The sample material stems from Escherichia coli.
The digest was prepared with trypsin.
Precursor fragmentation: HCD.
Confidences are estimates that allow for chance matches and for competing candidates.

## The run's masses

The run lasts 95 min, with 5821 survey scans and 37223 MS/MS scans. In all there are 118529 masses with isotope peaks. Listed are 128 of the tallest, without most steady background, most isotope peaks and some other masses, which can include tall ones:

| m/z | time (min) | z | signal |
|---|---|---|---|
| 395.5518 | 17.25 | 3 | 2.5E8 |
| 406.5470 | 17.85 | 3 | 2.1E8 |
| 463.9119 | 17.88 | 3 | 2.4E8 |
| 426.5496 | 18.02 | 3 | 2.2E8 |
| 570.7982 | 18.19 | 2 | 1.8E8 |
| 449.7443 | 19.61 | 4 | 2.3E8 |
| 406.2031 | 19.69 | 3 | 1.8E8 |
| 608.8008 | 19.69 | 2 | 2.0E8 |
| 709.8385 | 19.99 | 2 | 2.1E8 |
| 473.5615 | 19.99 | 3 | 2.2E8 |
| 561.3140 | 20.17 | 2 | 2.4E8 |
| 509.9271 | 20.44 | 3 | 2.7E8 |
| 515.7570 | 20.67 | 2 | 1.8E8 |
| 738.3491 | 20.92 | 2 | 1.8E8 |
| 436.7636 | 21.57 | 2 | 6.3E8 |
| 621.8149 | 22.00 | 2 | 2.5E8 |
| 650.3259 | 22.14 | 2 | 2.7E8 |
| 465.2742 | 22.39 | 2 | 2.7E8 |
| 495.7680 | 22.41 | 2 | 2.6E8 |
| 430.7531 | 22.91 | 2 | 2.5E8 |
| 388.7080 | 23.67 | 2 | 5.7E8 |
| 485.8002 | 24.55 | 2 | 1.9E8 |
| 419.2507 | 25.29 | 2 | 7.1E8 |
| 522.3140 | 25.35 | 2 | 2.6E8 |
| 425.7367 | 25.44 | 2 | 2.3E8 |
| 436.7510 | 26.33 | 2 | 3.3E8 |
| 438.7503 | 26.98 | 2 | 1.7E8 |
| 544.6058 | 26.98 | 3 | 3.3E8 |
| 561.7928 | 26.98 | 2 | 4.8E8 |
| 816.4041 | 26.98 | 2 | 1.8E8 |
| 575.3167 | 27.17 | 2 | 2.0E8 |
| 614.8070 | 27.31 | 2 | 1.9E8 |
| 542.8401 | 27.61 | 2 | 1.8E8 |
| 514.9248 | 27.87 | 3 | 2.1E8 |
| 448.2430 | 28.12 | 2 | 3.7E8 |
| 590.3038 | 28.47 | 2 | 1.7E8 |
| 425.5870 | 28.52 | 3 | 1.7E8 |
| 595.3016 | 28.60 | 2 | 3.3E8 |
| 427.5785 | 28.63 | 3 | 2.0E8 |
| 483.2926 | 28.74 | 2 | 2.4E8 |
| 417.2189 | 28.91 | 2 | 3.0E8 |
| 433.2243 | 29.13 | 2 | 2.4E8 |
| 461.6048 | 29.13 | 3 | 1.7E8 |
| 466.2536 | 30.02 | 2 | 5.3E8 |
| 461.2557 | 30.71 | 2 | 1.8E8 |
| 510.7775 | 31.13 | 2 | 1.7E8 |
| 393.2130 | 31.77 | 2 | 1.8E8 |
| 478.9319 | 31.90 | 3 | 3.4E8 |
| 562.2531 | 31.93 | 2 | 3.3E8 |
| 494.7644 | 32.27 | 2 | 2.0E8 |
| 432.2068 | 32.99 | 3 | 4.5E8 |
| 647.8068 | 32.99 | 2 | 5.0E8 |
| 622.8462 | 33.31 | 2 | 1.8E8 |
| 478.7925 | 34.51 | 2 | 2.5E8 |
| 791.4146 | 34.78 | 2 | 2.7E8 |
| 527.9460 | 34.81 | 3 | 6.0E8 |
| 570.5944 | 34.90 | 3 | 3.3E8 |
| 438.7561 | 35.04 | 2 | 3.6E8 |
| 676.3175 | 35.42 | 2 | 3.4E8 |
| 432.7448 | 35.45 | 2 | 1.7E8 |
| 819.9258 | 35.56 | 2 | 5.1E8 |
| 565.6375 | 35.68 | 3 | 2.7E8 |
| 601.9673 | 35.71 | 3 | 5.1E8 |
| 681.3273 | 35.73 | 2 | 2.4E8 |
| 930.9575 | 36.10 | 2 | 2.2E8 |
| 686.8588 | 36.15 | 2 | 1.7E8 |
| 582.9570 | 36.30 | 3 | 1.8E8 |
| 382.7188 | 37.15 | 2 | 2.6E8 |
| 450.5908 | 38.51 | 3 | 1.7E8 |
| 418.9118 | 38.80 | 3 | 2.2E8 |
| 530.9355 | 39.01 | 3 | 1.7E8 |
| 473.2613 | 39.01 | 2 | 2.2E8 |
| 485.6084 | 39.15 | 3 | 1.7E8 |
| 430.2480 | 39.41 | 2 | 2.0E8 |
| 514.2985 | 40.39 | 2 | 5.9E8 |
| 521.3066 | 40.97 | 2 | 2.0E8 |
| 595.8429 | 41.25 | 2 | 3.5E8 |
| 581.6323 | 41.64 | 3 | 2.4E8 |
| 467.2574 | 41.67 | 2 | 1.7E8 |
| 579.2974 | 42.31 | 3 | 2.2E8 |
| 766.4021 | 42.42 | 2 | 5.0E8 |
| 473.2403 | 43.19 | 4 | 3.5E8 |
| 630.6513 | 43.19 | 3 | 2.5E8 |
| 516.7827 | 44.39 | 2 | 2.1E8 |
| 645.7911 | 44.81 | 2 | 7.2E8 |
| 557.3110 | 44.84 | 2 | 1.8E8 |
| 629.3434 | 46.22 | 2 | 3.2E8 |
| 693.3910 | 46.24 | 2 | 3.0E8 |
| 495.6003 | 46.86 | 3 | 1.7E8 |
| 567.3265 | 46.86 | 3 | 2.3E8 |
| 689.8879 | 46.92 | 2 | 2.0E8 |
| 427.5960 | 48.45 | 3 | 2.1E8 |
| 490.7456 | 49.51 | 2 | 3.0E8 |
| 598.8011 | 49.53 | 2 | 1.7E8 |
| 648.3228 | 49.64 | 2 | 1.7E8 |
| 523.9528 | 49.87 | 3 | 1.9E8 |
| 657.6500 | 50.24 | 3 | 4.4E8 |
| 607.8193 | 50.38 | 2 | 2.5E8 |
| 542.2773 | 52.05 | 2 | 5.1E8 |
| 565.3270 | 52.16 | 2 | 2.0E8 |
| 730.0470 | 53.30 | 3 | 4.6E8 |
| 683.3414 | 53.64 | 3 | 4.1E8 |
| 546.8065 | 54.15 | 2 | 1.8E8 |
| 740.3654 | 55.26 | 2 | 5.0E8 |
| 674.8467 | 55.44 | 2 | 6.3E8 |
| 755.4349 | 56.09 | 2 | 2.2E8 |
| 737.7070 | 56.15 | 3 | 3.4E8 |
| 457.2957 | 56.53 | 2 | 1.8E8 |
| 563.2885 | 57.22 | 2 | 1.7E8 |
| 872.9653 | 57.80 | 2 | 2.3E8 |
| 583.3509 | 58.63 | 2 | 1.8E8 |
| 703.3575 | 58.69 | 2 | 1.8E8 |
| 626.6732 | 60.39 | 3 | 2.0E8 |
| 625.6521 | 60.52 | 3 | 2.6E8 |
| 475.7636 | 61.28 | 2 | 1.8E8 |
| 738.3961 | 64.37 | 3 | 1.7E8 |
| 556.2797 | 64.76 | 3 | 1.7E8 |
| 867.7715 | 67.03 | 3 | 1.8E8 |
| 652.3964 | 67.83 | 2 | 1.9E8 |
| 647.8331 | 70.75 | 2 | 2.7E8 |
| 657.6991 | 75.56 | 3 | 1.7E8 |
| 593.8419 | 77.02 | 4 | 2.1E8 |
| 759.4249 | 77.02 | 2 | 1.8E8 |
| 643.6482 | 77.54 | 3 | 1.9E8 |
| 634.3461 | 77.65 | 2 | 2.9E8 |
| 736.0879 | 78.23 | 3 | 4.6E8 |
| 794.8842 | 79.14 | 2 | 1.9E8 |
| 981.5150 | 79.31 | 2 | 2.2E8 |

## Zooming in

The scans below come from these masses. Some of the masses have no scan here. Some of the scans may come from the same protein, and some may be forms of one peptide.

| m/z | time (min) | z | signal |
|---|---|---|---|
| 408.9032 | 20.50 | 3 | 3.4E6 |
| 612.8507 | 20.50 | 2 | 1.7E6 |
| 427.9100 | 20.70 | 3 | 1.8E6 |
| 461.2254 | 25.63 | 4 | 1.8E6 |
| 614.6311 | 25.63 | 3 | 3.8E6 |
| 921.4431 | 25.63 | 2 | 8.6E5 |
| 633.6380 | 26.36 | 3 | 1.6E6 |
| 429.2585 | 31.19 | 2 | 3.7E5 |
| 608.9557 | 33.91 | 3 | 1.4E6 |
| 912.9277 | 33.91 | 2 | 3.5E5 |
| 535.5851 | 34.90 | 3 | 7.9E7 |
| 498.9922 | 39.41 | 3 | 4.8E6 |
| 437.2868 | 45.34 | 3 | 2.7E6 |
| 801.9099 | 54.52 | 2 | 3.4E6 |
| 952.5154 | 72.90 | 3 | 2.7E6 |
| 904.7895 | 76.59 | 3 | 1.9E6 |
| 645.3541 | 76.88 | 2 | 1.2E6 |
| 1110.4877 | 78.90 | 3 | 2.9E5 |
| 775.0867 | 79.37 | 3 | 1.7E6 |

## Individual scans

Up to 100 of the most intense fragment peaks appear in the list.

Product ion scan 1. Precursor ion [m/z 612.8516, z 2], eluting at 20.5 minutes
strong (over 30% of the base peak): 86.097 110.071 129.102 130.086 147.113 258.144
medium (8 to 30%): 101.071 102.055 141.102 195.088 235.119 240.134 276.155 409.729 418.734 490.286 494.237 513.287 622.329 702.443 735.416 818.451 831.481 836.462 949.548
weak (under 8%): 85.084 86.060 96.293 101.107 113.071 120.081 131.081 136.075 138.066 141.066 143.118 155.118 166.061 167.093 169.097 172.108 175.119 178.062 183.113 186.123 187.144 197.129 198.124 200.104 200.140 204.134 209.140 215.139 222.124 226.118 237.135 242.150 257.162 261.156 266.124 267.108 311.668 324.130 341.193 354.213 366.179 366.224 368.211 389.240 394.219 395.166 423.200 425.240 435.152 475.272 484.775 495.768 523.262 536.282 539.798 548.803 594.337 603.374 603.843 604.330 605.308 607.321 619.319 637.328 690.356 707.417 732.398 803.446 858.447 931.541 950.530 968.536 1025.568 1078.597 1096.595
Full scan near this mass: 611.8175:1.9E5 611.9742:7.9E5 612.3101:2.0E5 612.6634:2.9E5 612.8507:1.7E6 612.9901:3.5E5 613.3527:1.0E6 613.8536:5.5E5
Candidate: KAGHEVITIEK
Match confidence: firm, 99%
Other possibilities: n/a
From: Protein/nucleic acid deglycase 2 (yhbO, P45470)
Peak labels: [(86.10, "Imm-L/I"), (101.11, "a1"), (102.06, "Imm-E"), (110.07, "Imm-H"), (129.10, "y1-H2O"), (130.09, "y1-NH3"), (147.11, "y1"), (167.09, "internal-GH-CO"), (183.11, "b2-NH3"), (187.14, "internal-IT-CO"), (195.09, "internal-GH"), (197.13, "internal-IT-H2O"), (200.14, "b2"), (215.14, "internal-IT"), (240.13, "b3-NH3"), (257.16, "b3"), (258.14, "y2-H2O"), (266.12, "internal-AGH"), (267.11, "internal-HE"), (276.16, "y2"), (311.67, "b6^2"), (324.13, "internal-GHE"), (366.18, "internal-HEV"), (366.22, "a4"), (368.21, "b7^2"), (389.24, "y3"), (394.22, "b4"), (395.17, "internal-AGHE"), (409.73, "b8-H2O^2"), (418.73, "b8^2"), (423.20, "internal-GHEV"), (475.27, "b9^2"), (484.78, "y8^2"), (490.29, "y4"), (513.29, "y9^2"), (523.26, "b5"), (539.80, "b10^2"), (548.80, "y10^2"), (594.34, "a6"), (603.37, "y5"), (603.84, "precursor-H2O^2"), (604.33, "precursor-NH3^2"), (605.31, "b6-NH3"), (622.33, "b6"), (702.44, "y6"), (707.42, "a7"), (735.42, "b7"), (818.45, "b8-H2O"), (831.48, "y7"), (836.46, "b8"), (931.54, "b9-H2O"), (949.55, "b9"), (950.53, "y8-H2O"), (968.54, "y8"), (1025.57, "y9"), (1078.60, "b10"), (1096.60, "y10")]

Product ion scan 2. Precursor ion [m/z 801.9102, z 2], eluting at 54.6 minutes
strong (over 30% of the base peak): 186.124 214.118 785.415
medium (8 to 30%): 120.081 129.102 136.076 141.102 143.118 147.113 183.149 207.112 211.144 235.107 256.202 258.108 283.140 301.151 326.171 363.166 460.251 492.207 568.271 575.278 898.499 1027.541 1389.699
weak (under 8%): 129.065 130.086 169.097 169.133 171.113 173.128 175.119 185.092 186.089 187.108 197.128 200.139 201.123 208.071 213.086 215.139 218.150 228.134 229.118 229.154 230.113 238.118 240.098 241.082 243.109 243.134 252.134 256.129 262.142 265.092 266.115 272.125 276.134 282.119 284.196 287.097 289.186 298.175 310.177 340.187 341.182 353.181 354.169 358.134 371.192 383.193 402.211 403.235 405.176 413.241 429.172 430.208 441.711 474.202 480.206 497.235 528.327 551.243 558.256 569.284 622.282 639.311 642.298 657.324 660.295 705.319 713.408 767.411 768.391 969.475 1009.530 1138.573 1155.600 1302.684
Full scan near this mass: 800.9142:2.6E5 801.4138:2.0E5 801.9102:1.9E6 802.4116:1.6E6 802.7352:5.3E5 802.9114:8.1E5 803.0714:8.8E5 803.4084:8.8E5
Candidate: [Carbamidomethyl]-GVSFQELPIDGNAAK
Match confidence: fair, 75%
Other possibilities: n/a
From: Glutaredoxin 3 (grxC, P0AC64), if the peptide is right
Peak labels: [(120.08, "Imm-F"), (129.10, "y1-H2O"), (130.09, "y1-NH3"), (147.11, "y1"), (169.10, "internal-VS-H2O"), (183.15, "internal-LP-CO"), (186.09, "internal-NA"), (186.12, "a2"), (187.11, "internal-VS"), (200.14, "y2-H2O"), (201.12, "y2-NH3"), (207.11, "internal-SF-CO"), (211.14, "internal-LP"), (214.12, "b2"), (215.14, "internal-EL-CO"), (218.15, "y2"), (229.12, "internal-ID"), (230.11, "internal-QE-CO"), (235.11, "internal-SF"), (240.10, "internal-QE-H2O"), (243.11, "internal-GNA"), (243.13, "internal-EL"), (258.11, "internal-QE"), (276.13, "internal-FQ"), (283.14, "b3-H2O"), (287.10, "internal-DGN"), (289.19, "y3"), (301.15, "b3"), (326.17, "internal-PID"), (340.19, "internal-ELP"), (353.18, "internal-QEL-H2O"), (358.13, "internal-DGNA"), (363.17, "internal-SFQ"), (371.19, "internal-QEL"), (383.19, "internal-PIDG"), (405.18, "internal-FQE"), (430.21, "b4-H2O"), (460.25, "y5"), (492.21, "internal-SFQE"), (497.24, "internal-PIDGN"), (558.26, "y6-NH3"), (568.27, "internal-PIDGNA"), (575.28, "y6"), (705.32, "b6"), (767.41, "y8-H2O"), (768.39, "y8-NH3"), (785.42, "y8"), (898.50, "y9"), (1009.53, "y10-H2O"), (1027.54, "y10"), (1138.57, "y11-NH3"), (1155.60, "y11"), (1389.70, "y13")]

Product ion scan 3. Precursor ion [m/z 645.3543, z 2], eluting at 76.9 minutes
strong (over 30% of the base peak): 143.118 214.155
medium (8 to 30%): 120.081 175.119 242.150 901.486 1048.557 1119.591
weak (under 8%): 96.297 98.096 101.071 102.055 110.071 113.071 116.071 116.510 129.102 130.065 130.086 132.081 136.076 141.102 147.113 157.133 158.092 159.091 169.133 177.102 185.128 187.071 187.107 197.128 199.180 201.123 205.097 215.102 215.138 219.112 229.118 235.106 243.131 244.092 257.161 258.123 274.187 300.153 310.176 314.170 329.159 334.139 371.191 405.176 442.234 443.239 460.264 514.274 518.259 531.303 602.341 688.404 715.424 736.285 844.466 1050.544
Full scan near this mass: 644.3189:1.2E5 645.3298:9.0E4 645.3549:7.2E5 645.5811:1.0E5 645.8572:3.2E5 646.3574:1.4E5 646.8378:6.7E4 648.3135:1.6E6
Candidate: [Carbamidomethyl]-LAFGELAAWVR
Match confidence: good, 90%
Other possibilities: n/a
From: UDP-N-acetylmuramoyl-tripeptide--D-alanyl-D-alanine ligase (murF, P11880)
Peak labels: [(102.06, "Imm-E"), (120.08, "Imm-F"), (143.12, "a1"), (157.13, "internal-LA-CO"), (158.09, "y1-NH3"), (159.09, "Imm-W"), (175.12, "y1"), (177.10, "internal-FG-CO"), (185.13, "internal-LA"), (187.07, "internal-GE"), (205.10, "internal-FG"), (214.16, "a2"), (219.11, "internal-AF"), (242.15, "b2"), (257.16, "y2-NH3"), (258.12, "internal-AW"), (274.19, "y2"), (300.15, "internal-GEL"), (314.17, "internal-ELA"), (329.16, "internal-AAW"), (334.14, "internal-FGE"), (371.19, "internal-GELA"), (405.18, "internal-AFGE"), (443.24, "y3-NH3"), (460.26, "y3"), (514.27, "y4-NH3"), (531.30, "y4"), (602.34, "y5"), (715.42, "y6"), (844.47, "y7"), (901.49, "y8"), (1048.56, "y9"), (1119.59, "y10")]

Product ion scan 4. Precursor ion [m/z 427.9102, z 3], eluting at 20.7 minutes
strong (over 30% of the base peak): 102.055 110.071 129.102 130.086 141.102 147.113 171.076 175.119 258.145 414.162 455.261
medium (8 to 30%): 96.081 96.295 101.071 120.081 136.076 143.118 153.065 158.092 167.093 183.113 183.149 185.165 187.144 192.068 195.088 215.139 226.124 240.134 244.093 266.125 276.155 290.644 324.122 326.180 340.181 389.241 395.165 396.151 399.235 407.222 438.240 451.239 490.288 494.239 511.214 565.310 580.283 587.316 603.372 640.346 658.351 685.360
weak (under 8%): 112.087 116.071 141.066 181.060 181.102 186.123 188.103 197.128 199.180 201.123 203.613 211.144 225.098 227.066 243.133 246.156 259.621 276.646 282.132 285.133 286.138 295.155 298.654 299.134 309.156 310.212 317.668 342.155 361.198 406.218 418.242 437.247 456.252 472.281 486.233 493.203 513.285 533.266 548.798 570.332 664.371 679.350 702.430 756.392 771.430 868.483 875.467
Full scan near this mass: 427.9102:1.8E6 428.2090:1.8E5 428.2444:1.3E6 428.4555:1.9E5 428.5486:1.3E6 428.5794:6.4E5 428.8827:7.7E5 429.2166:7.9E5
Against scan 1, the neutral mass is about 57.02 Da heavier. Shared peaks include that scan's y1, y2, y3, y4, y5, y6, y9^2 and y10^2. Shifted by that mass, divided by the ion's charge: that scan's b4 to 451.24, b5 to 580.28, b6 to 679.35, b6^2 to 340.18.
Candidate: [Carbamidomethyl]-KAGHEVITIEK
Match confidence: fair, 75%
Other possibilities: K[Carbamidomethyl]AGHEVITIEK (speculative, 10%); KAGH[Carbamidomethyl]EVITIEK (speculative, 5%)
Same sequence; the site is what is uncertain.
From: Protein/nucleic acid deglycase 2 (yhbO, P45470)
Peak labels, assuming the first: [(102.06, "Imm-E"), (110.07, "Imm-H"), (120.08, "b2-H2O^2"), (129.10, "y1-H2O"), (130.09, "y1-NH3"), (147.11, "y1"), (186.12, "b1"), (226.12, "b4^2"), (240.13, "b2-NH3"), (258.15, "y2-H2O"), (266.13, "internal-AGH"), (276.16, "y2"), (282.13, "b5-NH3^2"), (290.64, "b5^2"), (340.18, "b6^2"), (389.24, "y3"), (395.17, "internal-AGHE"), (438.24, "b8-H2O^2"), (451.24, "b4"), (472.28, "y4-H2O"), (490.29, "y4"), (513.29, "y9^2"), (548.80, "y10^2"), (580.28, "b5"), (603.37, "y5"), (679.35, "b6"), (702.43, "y6"), (875.47, "b8-H2O")]

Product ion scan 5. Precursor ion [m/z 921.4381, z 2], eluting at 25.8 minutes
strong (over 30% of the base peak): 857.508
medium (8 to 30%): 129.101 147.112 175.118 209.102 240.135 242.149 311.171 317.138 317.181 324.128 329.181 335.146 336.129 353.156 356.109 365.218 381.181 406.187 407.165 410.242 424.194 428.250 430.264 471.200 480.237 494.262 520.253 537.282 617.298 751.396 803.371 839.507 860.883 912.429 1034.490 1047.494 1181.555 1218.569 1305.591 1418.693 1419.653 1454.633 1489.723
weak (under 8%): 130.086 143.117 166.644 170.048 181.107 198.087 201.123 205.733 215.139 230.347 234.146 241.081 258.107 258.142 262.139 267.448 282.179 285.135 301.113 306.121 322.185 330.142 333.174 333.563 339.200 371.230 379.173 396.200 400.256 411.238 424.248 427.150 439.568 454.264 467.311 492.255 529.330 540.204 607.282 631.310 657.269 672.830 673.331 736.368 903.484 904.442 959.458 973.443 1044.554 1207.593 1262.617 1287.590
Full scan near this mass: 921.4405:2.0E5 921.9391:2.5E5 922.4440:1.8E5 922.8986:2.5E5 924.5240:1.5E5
Candidate: QSHAISTASGVGEHFADK
Match confidence: good, 90%
Other possibilities: n/a
From: UDP-N-acetylmuramoyl-tripeptide--D-alanyl-D-alanine ligase (murF, P11880)
Peak labels: [(129.10, "y1-H2O"), (130.09, "y1-NH3"), (147.11, "y1"), (198.09, "b2-H2O"), (262.14, "y2"), (306.12, "internal-GEH-H2O"), (322.19, "internal-HAI"), (324.13, "internal-GEH"), (333.17, "y3"), (335.15, "b3-H2O"), (336.13, "b3-NH3"), (353.16, "b3"), (396.20, "a4"), (406.19, "b4-H2O"), (407.17, "b4-NH3"), (424.19, "b4"), (471.20, "internal-GEHF"), (480.24, "y4"), (520.25, "b11^2"), (537.28, "b5"), (607.28, "b6-NH3"), (617.30, "y5"), (672.83, "b14-H2O^2"), (673.33, "b14-H2O^2+i"), (736.37, "y15-H2O^2"), (803.37, "y7"), (912.43, "precursor-H2O^2"), (959.46, "y9"), (1207.59, "b13-H2O"), (1218.57, "y12"), (1287.59, "y13-H2O"), (1305.59, "y13"), (1418.69, "y14"), (1489.72, "y15")]

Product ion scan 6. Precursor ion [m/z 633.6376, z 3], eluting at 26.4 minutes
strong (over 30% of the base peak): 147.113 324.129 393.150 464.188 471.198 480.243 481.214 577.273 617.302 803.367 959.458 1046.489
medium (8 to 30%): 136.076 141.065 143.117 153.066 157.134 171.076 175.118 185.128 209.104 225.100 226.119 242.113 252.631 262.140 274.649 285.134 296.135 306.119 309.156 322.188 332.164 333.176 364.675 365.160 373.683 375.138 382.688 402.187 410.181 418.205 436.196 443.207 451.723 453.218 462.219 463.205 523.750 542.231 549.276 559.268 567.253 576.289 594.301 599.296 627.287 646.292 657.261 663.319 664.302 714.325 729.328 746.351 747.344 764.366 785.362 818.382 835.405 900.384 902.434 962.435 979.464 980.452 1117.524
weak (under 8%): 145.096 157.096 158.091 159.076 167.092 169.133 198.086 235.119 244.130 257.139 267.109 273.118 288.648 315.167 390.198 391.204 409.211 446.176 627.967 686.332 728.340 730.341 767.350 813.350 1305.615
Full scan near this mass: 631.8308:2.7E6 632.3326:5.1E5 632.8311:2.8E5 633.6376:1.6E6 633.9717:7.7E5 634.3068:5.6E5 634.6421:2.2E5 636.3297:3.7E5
Candidate: [Carbamidomethyl]-QSHAISTASGVGEHFADK
Match confidence: tentative, 40%
Other possibilities: QSH[Carbamidomethyl]AISTASGVGEHFADK (speculative, 30%)
Same sequence; the site is what is uncertain.
From: UDP-N-acetylmuramoyl-tripeptide--D-alanyl-D-alanine ligase (murF, P11880), if the peptide is right
Peak labels, assuming the first: [(141.07, "internal-AS-H2O"), (147.11, "y1"), (157.10, "internal-GV"), (157.13, "internal-AI-CO"), (158.09, "a1"), (159.08, "internal-AS"), (167.09, "y3^2"), (185.13, "internal-AI"), (209.10, "internal-HA"), (225.10, "internal-SH"), (244.13, "y2-H2O"), (257.14, "internal-HF-CO"), (262.14, "y2"), (267.11, "internal-EH"), (273.12, "b2"), (285.13, "internal-HF"), (288.65, "b5-H2O^2"), (296.14, "internal-SHA"), (306.12, "internal-GEH-H2O"), (309.16, "y5^2"), (315.17, "y3-H2O"), (322.19, "internal-HAI"), (324.13, "internal-GEH"), (332.16, "b6-H2O^2"), (333.18, "y3"), (364.68, "y6-H2O^2"), (365.16, "y6-NH3^2"), (373.68, "y6^2"), (382.69, "b7-H2O^2"), (393.15, "b3-NH3"), (402.19, "y7^2"), (410.18, "b3"), (418.21, "b8-H2O^2"), (443.21, "y8-NH3^2"), (451.72, "y8^2"), (453.22, "a4"), (462.22, "b9-NH3^2"), (463.21, "b4-H2O"), (464.19, "b4-NH3"), (471.20, "internal-GEHF"), (480.24, "y4"), (481.21, "b4"), (523.75, "y10^2"), (559.27, "y11^2"), (576.29, "b5-H2O"), (577.27, "b12^2"), (594.30, "b5"), (599.30, "y5-H2O"), (617.30, "y5"), (627.97, "precursor-NH3^3"), (663.32, "b6-H2O"), (664.30, "b6-NH3"), (728.34, "y6-H2O"), (729.33, "y6-NH3"), (746.35, "y6"), (764.37, "b7-H2O"), (785.36, "y7-H2O"), (803.37, "y7"), (835.41, "b8-H2O"), (902.43, "y8"), (959.46, "y9"), (979.46, "b10-H2O"), (980.45, "b10-NH3"), (1046.49, "y10"), (1117.52, "y11"), (1305.62, "y13")]

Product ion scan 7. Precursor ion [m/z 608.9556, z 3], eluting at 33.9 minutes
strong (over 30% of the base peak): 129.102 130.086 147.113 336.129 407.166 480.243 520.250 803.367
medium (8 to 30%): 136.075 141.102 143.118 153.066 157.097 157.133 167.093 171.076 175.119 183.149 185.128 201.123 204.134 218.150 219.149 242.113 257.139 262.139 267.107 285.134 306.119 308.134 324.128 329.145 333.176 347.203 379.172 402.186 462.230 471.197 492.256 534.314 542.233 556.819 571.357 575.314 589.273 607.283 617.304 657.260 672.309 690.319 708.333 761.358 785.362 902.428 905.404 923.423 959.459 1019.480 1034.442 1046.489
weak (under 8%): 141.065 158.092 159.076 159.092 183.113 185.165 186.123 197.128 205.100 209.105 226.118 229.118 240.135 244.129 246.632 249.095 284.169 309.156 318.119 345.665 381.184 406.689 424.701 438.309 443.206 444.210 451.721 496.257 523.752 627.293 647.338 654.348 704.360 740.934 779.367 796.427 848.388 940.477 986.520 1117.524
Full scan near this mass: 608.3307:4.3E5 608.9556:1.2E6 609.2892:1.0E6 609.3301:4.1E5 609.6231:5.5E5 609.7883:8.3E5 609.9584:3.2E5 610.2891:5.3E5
Relative to scan 5, the neutral mass is about 17.02 Da lighter. Shared peaks include scan 5's y1, y2, y3, y4, y5, y7 and y9. Shifted by that mass: scan 5's b4 to 407.17.
Candidate: [Gln->pyro-Glu]-QSHAISTASGVGEHFADK
Match confidence: firm, 99%
Other possibilities: n/a
From: UDP-N-acetylmuramoyl-tripeptide--D-alanyl-D-alanine ligase (murF, P11880)
Peak labels: [(129.10, "y1-H2O"), (130.09, "y1-NH3"), (141.07, "internal-AS-H2O"), (147.11, "y1"), (157.10, "internal-GV"), (157.13, "internal-AI-CO"), (159.08, "internal-AS"), (167.09, "y3^2"), (171.08, "a2"), (183.11, "internal-IS-H2O"), (185.13, "internal-AI"), (201.12, "internal-IS"), (244.13, "y2-H2O"), (257.14, "internal-HF-CO"), (262.14, "y2"), (267.11, "internal-EH"), (285.13, "internal-HF"), (306.12, "internal-GEH-H2O"), (308.13, "a3"), (309.16, "y5^2"), (318.12, "b3-H2O"), (324.13, "internal-GEH"), (333.18, "y3"), (336.13, "b3"), (345.67, "b7-H2O^2"), (379.17, "a4"), (381.18, "b8-H2O^2"), (402.19, "y7^2"), (407.17, "b4"), (424.70, "b9-H2O^2"), (443.21, "y8-NH3^2"), (451.72, "y8^2"), (462.23, "y4-H2O"), (471.20, "internal-GEHF"), (480.24, "y4"), (492.26, "a5"), (520.25, "b5"), (523.75, "y10^2"), (589.27, "b6-H2O"), (607.28, "b6"), (617.30, "y5"), (690.32, "b7-H2O"), (708.33, "b7"), (761.36, "b8-H2O"), (779.37, "b8"), (785.36, "y7-H2O"), (803.37, "y7"), (848.39, "b9-H2O"), (902.43, "y8"), (905.40, "b10-H2O"), (923.42, "b10"), (959.46, "y9"), (1046.49, "y10"), (1117.52, "y11")]

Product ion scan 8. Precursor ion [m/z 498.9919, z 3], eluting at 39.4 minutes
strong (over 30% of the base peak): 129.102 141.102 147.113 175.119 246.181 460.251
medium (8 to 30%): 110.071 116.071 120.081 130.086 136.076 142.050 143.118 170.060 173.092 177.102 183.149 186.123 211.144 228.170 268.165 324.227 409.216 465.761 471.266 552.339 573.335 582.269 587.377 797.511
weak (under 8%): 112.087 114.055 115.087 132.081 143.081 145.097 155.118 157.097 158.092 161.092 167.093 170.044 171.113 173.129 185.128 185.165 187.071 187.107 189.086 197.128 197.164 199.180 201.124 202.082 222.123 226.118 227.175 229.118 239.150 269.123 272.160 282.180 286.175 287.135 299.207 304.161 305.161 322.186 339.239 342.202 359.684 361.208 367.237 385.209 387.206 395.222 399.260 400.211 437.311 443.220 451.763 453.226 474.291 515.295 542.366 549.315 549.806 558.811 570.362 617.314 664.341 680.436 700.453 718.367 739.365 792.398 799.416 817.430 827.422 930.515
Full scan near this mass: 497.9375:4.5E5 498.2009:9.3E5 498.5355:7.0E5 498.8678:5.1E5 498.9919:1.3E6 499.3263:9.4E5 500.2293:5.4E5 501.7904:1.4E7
Candidate: [Carbamidomethyl]-KLTAVKPIIIDVK
Match confidence: fair, 65%
Other possibilities: K[Carbamidomethyl]LTAVKPIIIDVK (speculative, 25%)
Same sequence; the site is what is uncertain.
From: Protein/nucleic acid deglycase 2 (yhbO, P45470)
Peak labels, assuming the first: [(129.10, "y1-H2O"), (130.09, "y1-NH3"), (141.10, "b2-H2O^2"), (147.11, "y1"), (186.12, "b1"), (228.17, "y2-H2O"), (246.18, "y2"), (268.17, "internal-LTA-H2O"), (272.16, "internal-TAV"), (282.18, "b2-NH3"), (286.18, "internal-LTA"), (299.21, "b2"), (324.23, "internal-PII"), (339.24, "internal-KPI"), (342.20, "internal-IID"), (361.21, "y3"), (399.26, "y7^2"), (437.31, "internal-PIII"), (474.29, "y4"), (542.37, "a5"), (552.34, "internal-PIIID"), (570.36, "b5"), (587.38, "y5"), (700.45, "y6"), (797.51, "y7")]

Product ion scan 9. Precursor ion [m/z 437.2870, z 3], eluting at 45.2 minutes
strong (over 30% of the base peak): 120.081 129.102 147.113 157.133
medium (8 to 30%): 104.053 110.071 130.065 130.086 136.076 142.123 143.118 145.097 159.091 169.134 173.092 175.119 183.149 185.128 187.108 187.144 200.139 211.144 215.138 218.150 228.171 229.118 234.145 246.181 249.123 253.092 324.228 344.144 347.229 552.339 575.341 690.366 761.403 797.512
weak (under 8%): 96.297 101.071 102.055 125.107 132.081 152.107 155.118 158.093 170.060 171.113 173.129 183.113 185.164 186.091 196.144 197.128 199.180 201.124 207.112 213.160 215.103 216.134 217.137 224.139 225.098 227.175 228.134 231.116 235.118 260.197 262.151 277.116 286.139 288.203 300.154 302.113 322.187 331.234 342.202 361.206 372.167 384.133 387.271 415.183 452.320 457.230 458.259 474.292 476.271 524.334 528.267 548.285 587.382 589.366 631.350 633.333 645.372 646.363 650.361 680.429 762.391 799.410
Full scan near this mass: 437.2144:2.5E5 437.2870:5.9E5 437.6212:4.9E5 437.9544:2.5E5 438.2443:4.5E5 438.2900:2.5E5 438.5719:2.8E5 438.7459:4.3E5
Candidate: LTAVKPIIIDVK
Match confidence: firm, 99%
Other possibilities: n/a
From: Protein/nucleic acid deglycase 2 (yhbO, P45470)
Peak labels: [(129.10, "y1-H2O"), (130.09, "y1-NH3"), (147.11, "y1"), (187.14, "a2"), (197.13, "b2-H2O"), (215.14, "b2"), (228.17, "y2-H2O"), (246.18, "y2"), (361.21, "y3"), (474.29, "y4"), (797.51, "y7")]

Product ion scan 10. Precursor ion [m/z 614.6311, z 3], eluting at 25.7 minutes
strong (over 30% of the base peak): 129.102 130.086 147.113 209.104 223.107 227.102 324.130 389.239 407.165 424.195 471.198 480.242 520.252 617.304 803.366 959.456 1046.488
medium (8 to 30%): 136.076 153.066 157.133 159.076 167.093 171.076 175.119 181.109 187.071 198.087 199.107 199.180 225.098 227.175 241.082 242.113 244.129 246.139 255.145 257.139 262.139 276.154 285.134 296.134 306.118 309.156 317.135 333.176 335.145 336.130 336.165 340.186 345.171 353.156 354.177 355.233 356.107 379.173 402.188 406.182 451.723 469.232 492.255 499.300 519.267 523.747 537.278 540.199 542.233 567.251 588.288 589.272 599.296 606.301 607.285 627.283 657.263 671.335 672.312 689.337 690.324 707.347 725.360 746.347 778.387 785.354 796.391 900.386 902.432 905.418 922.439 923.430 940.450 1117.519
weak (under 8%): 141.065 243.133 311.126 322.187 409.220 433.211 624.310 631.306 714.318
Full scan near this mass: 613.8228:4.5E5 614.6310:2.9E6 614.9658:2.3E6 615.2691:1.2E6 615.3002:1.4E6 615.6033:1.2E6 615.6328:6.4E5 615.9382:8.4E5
The same neutral mass as scan 5, at another charge and at about the same time. Recurring here: that scan's b5, y1, y2, y3, y4, y5, y7 and y9.
Candidate: QSHAISTASGVGEHFADK
Match confidence: firm, 99%
Other possibilities: n/a
From: UDP-N-acetylmuramoyl-tripeptide--D-alanyl-D-alanine ligase (murF, P11880)
Peak labels: [(129.10, "y1-H2O"), (130.09, "y1-NH3"), (141.07, "internal-AS-H2O"), (147.11, "y1"), (159.08, "internal-AS"), (167.09, "y3^2"), (181.11, "internal-HA-CO"), (187.07, "internal-GE"), (198.09, "b2-H2O"), (209.10, "internal-HA"), (225.10, "internal-SH"), (244.13, "y2-H2O"), (257.14, "internal-HF-CO"), (262.14, "y2"), (285.13, "internal-HF"), (296.13, "internal-SHA"), (306.12, "internal-GEH-H2O"), (309.16, "y5^2"), (322.19, "internal-HAI"), (324.13, "internal-GEH"), (333.18, "y3"), (335.15, "b3-H2O"), (336.13, "b3-NH3"), (353.16, "b3"), (354.18, "b7-H2O^2"), (402.19, "y7^2"), (406.18, "b4-H2O"), (407.17, "b4-NH3"), (409.22, "internal-SHAI"), (424.20, "b4"), (433.21, "b9-H2O^2"), (451.72, "y8^2"), (471.20, "internal-GEHF"), (480.24, "y4"), (519.27, "b5-H2O"), (523.75, "y10^2"), (537.28, "b5"), (599.30, "y5-H2O"), (606.30, "b6-H2O"), (607.29, "b6-NH3"), (617.30, "y5"), (624.31, "b6"), (707.35, "b7-H2O"), (725.36, "b7"), (746.35, "y6"), (778.39, "b8-H2O"), (785.35, "y7-H2O"), (796.39, "b8"), (803.37, "y7"), (902.43, "y8"), (922.44, "b10-H2O"), (923.43, "b10-NH3"), (940.45, "b10"), (959.46, "y9"), (1046.49, "y10"), (1117.52, "y11")]

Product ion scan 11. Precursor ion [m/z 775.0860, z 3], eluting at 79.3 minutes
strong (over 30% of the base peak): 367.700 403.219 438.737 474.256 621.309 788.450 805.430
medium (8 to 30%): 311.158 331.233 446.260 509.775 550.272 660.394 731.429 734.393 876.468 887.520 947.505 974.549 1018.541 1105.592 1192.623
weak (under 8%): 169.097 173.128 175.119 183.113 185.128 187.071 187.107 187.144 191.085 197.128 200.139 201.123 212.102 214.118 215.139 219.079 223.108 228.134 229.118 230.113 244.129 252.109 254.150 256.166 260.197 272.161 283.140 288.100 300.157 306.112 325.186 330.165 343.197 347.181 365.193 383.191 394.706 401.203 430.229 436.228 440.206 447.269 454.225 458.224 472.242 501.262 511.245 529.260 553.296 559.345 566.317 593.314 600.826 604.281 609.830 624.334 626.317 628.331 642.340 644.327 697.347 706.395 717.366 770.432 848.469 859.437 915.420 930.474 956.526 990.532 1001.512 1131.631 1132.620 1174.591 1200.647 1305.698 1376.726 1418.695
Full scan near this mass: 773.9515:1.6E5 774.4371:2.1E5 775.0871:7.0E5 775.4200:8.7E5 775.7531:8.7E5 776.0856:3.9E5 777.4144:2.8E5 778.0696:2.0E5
Candidate: HNIANALAAAALSMSVGATLDAIK
Match confidence: firm, 99%
Other possibilities: n/a
From: UDP-N-acetylmuramoyl-tripeptide--D-alanyl-D-alanine ligase (murF, P11880)
Peak labels: [(169.10, "internal-SV-H2O"), (173.13, "internal-LS-CO"), (183.11, "internal-LS-H2O"), (185.13, "internal-IA"), (187.07, "internal-DA"), (187.11, "internal-SV"), (187.14, "internal-TL-CO"), (191.09, "internal-SM-CO"), (197.13, "internal-TL-H2O"), (200.14, "internal-NI-CO"), (201.12, "internal-LS"), (212.10, "internal-GAT-H2O"), (214.12, "internal-AAA"), (215.14, "internal-TL"), (219.08, "internal-SM"), (228.13, "internal-NI"), (229.12, "internal-LD"), (230.11, "internal-GAT"), (244.13, "internal-SVG"), (252.11, "b2"), (254.15, "internal-ALS-H2O"), (256.17, "internal-ALA"), (260.20, "y2"), (272.16, "internal-ALS"), (288.10, "internal-SMS-H2O"), (300.16, "internal-LDA"), (306.11, "internal-SMS"), (311.16, "b6^2"), (330.17, "internal-TLD"), (331.23, "y3"), (343.20, "internal-AALS"), (347.18, "b3-H2O"), (365.19, "b3"), (367.70, "b7^2"), (394.71, "b8-NH3^2"), (401.20, "internal-ATLD"), (403.22, "b8^2"), (436.23, "b4"), (438.74, "b9^2"), (446.26, "y4"), (474.26, "b10^2"), (501.26, "b11-NH3^2"), (509.78, "b11^2"), (550.27, "b5"), (553.30, "y11^2"), (559.35, "y5"), (566.32, "b12^2"), (593.31, "a6"), (600.83, "b13-H2O^2"), (604.28, "b6-NH3"), (609.83, "b13^2"), (621.31, "b6"), (660.39, "y6"), (706.40, "a7"), (717.37, "b7-NH3"), (731.43, "y7"), (734.39, "b7"), (770.43, "y8-H2O"), (788.45, "y8"), (805.43, "b8"), (848.47, "a9"), (859.44, "b9-NH3"), (876.47, "b9"), (887.52, "y9"), (930.47, "b10-NH3"), (947.51, "b10"), (974.55, "y10"), (1001.51, "b11-NH3"), (1018.54, "b11"), (1105.59, "y11"), (1131.63, "b12"), (1192.62, "y12"), (1200.65, "b13-H2O"), (1305.70, "y13")]

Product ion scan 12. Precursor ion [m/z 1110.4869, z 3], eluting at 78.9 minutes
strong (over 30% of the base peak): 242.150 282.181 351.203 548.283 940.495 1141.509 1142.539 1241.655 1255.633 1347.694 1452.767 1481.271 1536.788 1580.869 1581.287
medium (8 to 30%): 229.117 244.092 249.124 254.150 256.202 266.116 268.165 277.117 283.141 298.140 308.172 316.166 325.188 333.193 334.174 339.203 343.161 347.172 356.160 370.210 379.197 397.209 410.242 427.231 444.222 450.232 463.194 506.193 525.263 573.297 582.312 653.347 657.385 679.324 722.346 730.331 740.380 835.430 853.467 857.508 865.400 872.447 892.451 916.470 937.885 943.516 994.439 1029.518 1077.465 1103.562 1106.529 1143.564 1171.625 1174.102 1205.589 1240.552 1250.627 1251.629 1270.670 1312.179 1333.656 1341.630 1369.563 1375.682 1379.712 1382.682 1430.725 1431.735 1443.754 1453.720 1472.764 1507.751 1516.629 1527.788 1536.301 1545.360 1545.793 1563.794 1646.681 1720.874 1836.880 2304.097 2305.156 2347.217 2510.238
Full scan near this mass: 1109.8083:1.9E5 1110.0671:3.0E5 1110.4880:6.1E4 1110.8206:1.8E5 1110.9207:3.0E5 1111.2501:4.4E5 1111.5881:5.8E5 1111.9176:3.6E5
Candidate: IGYYAQDHEYEFENDLTVFEWMSQWK selected as M+1
Match confidence: tentative, 55%
Other possibilities: IGYYAQDHEYEFEN[Deamidated]DLTVFEWMSQWK (tentative, 45%)
Deamidation and a 13C precursor both add about 1 Da.
From: Probable ATP-binding protein YbiT (ybiT, P0A9U5)
Peak labels, assuming the first: [(316.17, "b3-H2O"), (333.19, "y2"), (334.17, "b3"), (444.22, "y3-NH3"), (548.28, "y4"), (679.32, "y5"), (865.40, "y6"), (937.89, "b15^2"), (994.44, "y7"), (1077.47, "b9"), (1141.51, "y8"), (1240.55, "b10"), (1341.63, "y10"), (1369.56, "b11"), (1516.63, "b12")]

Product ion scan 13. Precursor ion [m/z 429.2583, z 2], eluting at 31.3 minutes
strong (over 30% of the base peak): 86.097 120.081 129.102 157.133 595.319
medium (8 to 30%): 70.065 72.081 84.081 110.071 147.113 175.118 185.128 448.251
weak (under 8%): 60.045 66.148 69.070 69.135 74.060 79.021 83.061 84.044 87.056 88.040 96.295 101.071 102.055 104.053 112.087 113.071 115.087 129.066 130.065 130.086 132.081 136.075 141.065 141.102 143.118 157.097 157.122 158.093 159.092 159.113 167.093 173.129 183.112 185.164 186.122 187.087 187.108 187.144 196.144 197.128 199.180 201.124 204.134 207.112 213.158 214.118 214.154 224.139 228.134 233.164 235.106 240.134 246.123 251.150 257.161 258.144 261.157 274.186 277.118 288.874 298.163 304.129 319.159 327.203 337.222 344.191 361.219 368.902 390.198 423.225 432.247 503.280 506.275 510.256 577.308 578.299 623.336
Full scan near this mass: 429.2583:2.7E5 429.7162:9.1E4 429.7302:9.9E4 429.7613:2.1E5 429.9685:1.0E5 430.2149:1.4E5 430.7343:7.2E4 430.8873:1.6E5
Candidate: QLLLADGK
Match confidence: firm, 98%
Other possibilities: n/a
From: HTH-type transcriptional regulator AscG (ascG, P24242)
Peak labels: [(84.04, "Imm-Q-NH3"), (84.08, "Imm-K-NH3"), (86.10, "Imm-L/I"), (88.04, "Imm-D"), (101.07, "a1"), (129.10, "y1-H2O"), (130.09, "y1-NH3"), (147.11, "y1"), (186.12, "y2-H2O"), (187.09, "y4-NH3^2"), (187.11, "y2-NH3"), (204.13, "y2"), (214.15, "a2"), (224.14, "b2-H2O"), (319.16, "y3"), (337.22, "b3-H2O"), (390.20, "y4"), (503.28, "y5")]

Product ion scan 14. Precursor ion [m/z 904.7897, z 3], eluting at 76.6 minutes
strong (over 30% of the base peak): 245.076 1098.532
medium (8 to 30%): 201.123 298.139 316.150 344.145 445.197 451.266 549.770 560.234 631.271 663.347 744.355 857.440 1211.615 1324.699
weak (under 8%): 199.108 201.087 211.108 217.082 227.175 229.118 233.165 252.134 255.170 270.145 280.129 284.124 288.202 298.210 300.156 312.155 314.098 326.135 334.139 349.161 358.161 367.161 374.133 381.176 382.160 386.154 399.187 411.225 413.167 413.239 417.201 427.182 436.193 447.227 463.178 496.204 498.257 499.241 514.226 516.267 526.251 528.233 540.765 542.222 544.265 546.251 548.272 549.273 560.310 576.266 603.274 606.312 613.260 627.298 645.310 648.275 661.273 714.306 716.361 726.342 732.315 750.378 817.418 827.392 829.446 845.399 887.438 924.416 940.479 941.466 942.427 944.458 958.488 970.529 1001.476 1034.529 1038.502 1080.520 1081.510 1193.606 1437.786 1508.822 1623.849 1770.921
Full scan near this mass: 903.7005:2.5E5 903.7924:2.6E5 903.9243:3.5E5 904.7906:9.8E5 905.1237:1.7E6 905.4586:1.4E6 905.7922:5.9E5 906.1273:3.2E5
Candidate: SIDEVTPAEFDALLLPGGHSPDYLR
Match confidence: firm, 99%
Other possibilities: n/a
From: Protein/nucleic acid deglycase 2 (yhbO, P45470)
Peak labels: [(199.11, "internal-TP"), (201.09, "internal-AE"), (201.12, "b2"), (217.08, "internal-DE-CO"), (227.18, "internal-LL"), (229.12, "internal-ID"), (245.08, "internal-DE"), (252.13, "internal-TPA-H2O"), (270.15, "internal-TPA"), (288.20, "y2"), (298.14, "b3-H2O"), (298.21, "internal-ALL"), (300.16, "internal-DAL"), (316.15, "b3"), (326.14, "internal-DEV-H2O"), (334.14, "internal-FDA"), (344.15, "internal-DEV"), (349.16, "internal-PGGH"), (358.16, "internal-IDE"), (399.19, "internal-TPAE"), (413.24, "internal-DALL"), (417.20, "a4"), (427.18, "b4-H2O"), (436.19, "internal-PGGHS"), (445.20, "b4"), (447.23, "internal-FDAL"), (451.27, "y3"), (516.27, "a5"), (526.25, "b5-H2O"), (540.77, "y10-H2O^2"), (544.27, "b5"), (549.77, "y10^2"), (560.23, "internal-PAEFD"), (606.31, "y11^2"), (627.30, "b6-H2O"), (631.27, "internal-PAEFDA"), (645.31, "b6"), (663.35, "y5"), (750.38, "y6"), (887.44, "y7"), (944.46, "y8"), (1001.48, "y9"), (1034.53, "y19^2"), (1080.52, "y10-H2O"), (1081.51, "y10-NH3"), (1098.53, "y10"), (1193.61, "y11-H2O"), (1211.62, "y11"), (1324.70, "y12"), (1437.79, "y13"), (1508.82, "y14"), (1623.85, "y15"), (1770.92, "y16")]

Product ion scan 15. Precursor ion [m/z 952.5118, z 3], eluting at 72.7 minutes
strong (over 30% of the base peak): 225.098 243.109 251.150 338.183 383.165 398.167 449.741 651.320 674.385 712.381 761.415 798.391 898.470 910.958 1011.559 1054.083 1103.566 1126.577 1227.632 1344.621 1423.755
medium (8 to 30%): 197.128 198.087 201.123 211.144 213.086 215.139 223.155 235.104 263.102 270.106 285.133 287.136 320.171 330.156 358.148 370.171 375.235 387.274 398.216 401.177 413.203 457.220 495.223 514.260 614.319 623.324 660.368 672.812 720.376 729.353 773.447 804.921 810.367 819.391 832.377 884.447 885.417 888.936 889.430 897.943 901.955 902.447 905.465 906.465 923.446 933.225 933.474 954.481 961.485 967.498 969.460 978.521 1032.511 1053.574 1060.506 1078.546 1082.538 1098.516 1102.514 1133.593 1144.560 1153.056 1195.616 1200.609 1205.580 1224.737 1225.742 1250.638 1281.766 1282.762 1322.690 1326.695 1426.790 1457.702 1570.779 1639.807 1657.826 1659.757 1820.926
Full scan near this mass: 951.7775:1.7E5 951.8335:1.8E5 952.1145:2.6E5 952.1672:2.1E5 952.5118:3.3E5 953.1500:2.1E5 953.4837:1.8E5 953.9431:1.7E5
Candidate: DFVNSGKPVFAIC[Carbamidomethyl]HGPQLLISADVIR selected as M+2
Match confidence: tentative, 55%
Other possibilities: n/a
From: Protein/nucleic acid deglycase 2 (yhbO, P45470), if the peptide is right
Peak labels: [(235.10, "a2"), (263.10, "b2"), (387.27, "y3"), (660.37, "y6"), (773.45, "y7"), (1032.51, "b19-NH3^2"), (1053.57, "y19^2"), (1054.08, "y19^2+i"), (1144.56, "b11-H2O"), (1224.74, "y11"), (1225.74, "y11+i"), (1281.77, "y12"), (1282.76, "y12+i")]

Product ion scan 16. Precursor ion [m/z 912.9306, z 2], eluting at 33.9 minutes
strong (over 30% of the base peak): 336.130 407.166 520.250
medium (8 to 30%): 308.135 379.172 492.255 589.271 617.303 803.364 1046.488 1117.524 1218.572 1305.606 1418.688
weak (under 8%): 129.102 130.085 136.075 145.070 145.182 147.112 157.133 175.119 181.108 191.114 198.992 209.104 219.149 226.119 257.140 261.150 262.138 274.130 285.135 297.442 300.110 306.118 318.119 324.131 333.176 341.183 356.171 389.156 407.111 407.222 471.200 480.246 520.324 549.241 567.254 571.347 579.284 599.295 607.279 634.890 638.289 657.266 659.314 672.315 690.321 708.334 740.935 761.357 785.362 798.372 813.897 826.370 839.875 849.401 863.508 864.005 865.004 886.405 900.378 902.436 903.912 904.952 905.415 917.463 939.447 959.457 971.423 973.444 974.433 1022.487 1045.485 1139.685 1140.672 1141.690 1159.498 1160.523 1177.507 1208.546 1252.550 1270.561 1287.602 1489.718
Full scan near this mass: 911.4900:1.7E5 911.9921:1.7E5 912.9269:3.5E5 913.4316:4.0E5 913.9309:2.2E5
Same neutral mass as scan 7, at another charge and at about the same time. Recurring here: that scan's y3, y4, y5, y7, y8, y9, y10 and y11.
Candidate: [Gln->pyro-Glu]-QSHAISTASGVGEHFADK
Match confidence: firm, 99%
Other possibilities: n/a
From: UDP-N-acetylmuramoyl-tripeptide--D-alanyl-D-alanine ligase (murF, P11880)
Peak labels: [(129.10, "y1-H2O"), (130.09, "y1-NH3"), (147.11, "y1"), (181.11, "internal-HA-CO"), (209.10, "internal-HA"), (257.14, "internal-HF-CO"), (262.14, "y2"), (285.14, "internal-HF"), (306.12, "internal-GEH-H2O"), (308.14, "a3"), (318.12, "b3-H2O"), (324.13, "internal-GEH"), (333.18, "y3"), (336.13, "b3"), (356.17, "internal-HFA"), (379.17, "a4"), (389.16, "b4-H2O"), (407.17, "b4"), (471.20, "internal-GEHF"), (480.25, "y4"), (492.26, "a5"), (520.25, "b5"), (579.28, "a6"), (589.27, "b6-H2O"), (599.30, "y5-H2O"), (607.28, "b6"), (617.30, "y5"), (690.32, "b7-H2O"), (708.33, "b7"), (761.36, "b8-H2O"), (785.36, "y7-H2O"), (803.36, "y7"), (813.90, "y16^2"), (839.88, "b17^2"), (902.44, "y8"), (905.42, "b10-H2O"), (959.46, "y9"), (1022.49, "b11"), (1046.49, "y10"), (1117.52, "y11"), (1208.55, "b13"), (1218.57, "y12"), (1287.60, "y13-H2O"), (1305.61, "y13"), (1418.69, "y14"), (1489.72, "y15")]

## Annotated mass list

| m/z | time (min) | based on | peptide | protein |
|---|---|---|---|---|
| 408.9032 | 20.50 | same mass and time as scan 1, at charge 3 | KAGHEVITIEK | yhbO |
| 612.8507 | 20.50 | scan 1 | KAGHEVITIEK | yhbO |
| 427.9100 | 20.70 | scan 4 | [Carbamidomethyl]-KAGHEVITIEK (site uncertain) | yhbO |
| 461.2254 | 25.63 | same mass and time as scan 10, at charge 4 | QSHAISTASGVGEHFADK | murF |
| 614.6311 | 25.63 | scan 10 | QSHAISTASGVGEHFADK | murF |
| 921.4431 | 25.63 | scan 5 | QSHAISTASGVGEHFADK | murF |
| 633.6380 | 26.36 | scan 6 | [Carbamidomethyl]-QSHAISTASGVGEHFADK (only a guess) | murF, if the peptide is right |
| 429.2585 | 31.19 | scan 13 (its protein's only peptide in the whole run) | QLLLADGK | ascG (rests on one peptide) |
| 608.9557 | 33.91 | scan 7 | [Gln->pyro-Glu]-QSHAISTASGVGEHFADK | murF |
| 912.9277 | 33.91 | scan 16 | [Gln->pyro-Glu]-QSHAISTASGVGEHFADK | murF |
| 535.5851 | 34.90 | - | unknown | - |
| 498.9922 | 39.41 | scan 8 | [Carbamidomethyl]-KLTAVKPIIIDVK (site uncertain) | yhbO |
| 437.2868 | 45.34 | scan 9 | LTAVKPIIIDVK | yhbO |
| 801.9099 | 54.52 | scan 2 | [Carbamidomethyl]-GVSFQELPIDGNAAK (uncertain) | grxC, if the peptide is right |
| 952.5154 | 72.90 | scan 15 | DFVNSGKPVFAIC[Carbamidomethyl]HGPQLLISADVIR selected as M+2 (uncertain) | yhbO, if the peptide is right |
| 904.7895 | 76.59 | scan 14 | SIDEVTPAEFDALLLPGGHSPDYLR | yhbO |
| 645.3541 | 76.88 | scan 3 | [Carbamidomethyl]-LAFGELAAWVR | murF |
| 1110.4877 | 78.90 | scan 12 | IGYYAQDHEYEFENDLTVFEWMSQWK selected as M+1 (uncertain) | ybiT |
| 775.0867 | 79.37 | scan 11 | HNIANALAAAALSMSVGATLDAIK | murF |

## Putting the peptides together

- Scans 1, 4, 8, 9 and 14: 4 peptides of Protein/nucleic acid deglycase 2 (yhbO, P45470). These scans cover residues 27-37, 57-81 and 120-132 of its 172 residues. Scan 15 may belong here too.
- Scans 3, 5, 7, 10, 11 and 16: 3 peptides of UDP-N-acetylmuramoyl-tripeptide--D-alanyl-D-alanine ligase (murF, P11880). These scans cover residues 85-95, 281-304 and 393-410 of its 452 residues. Scan 6 may belong here too.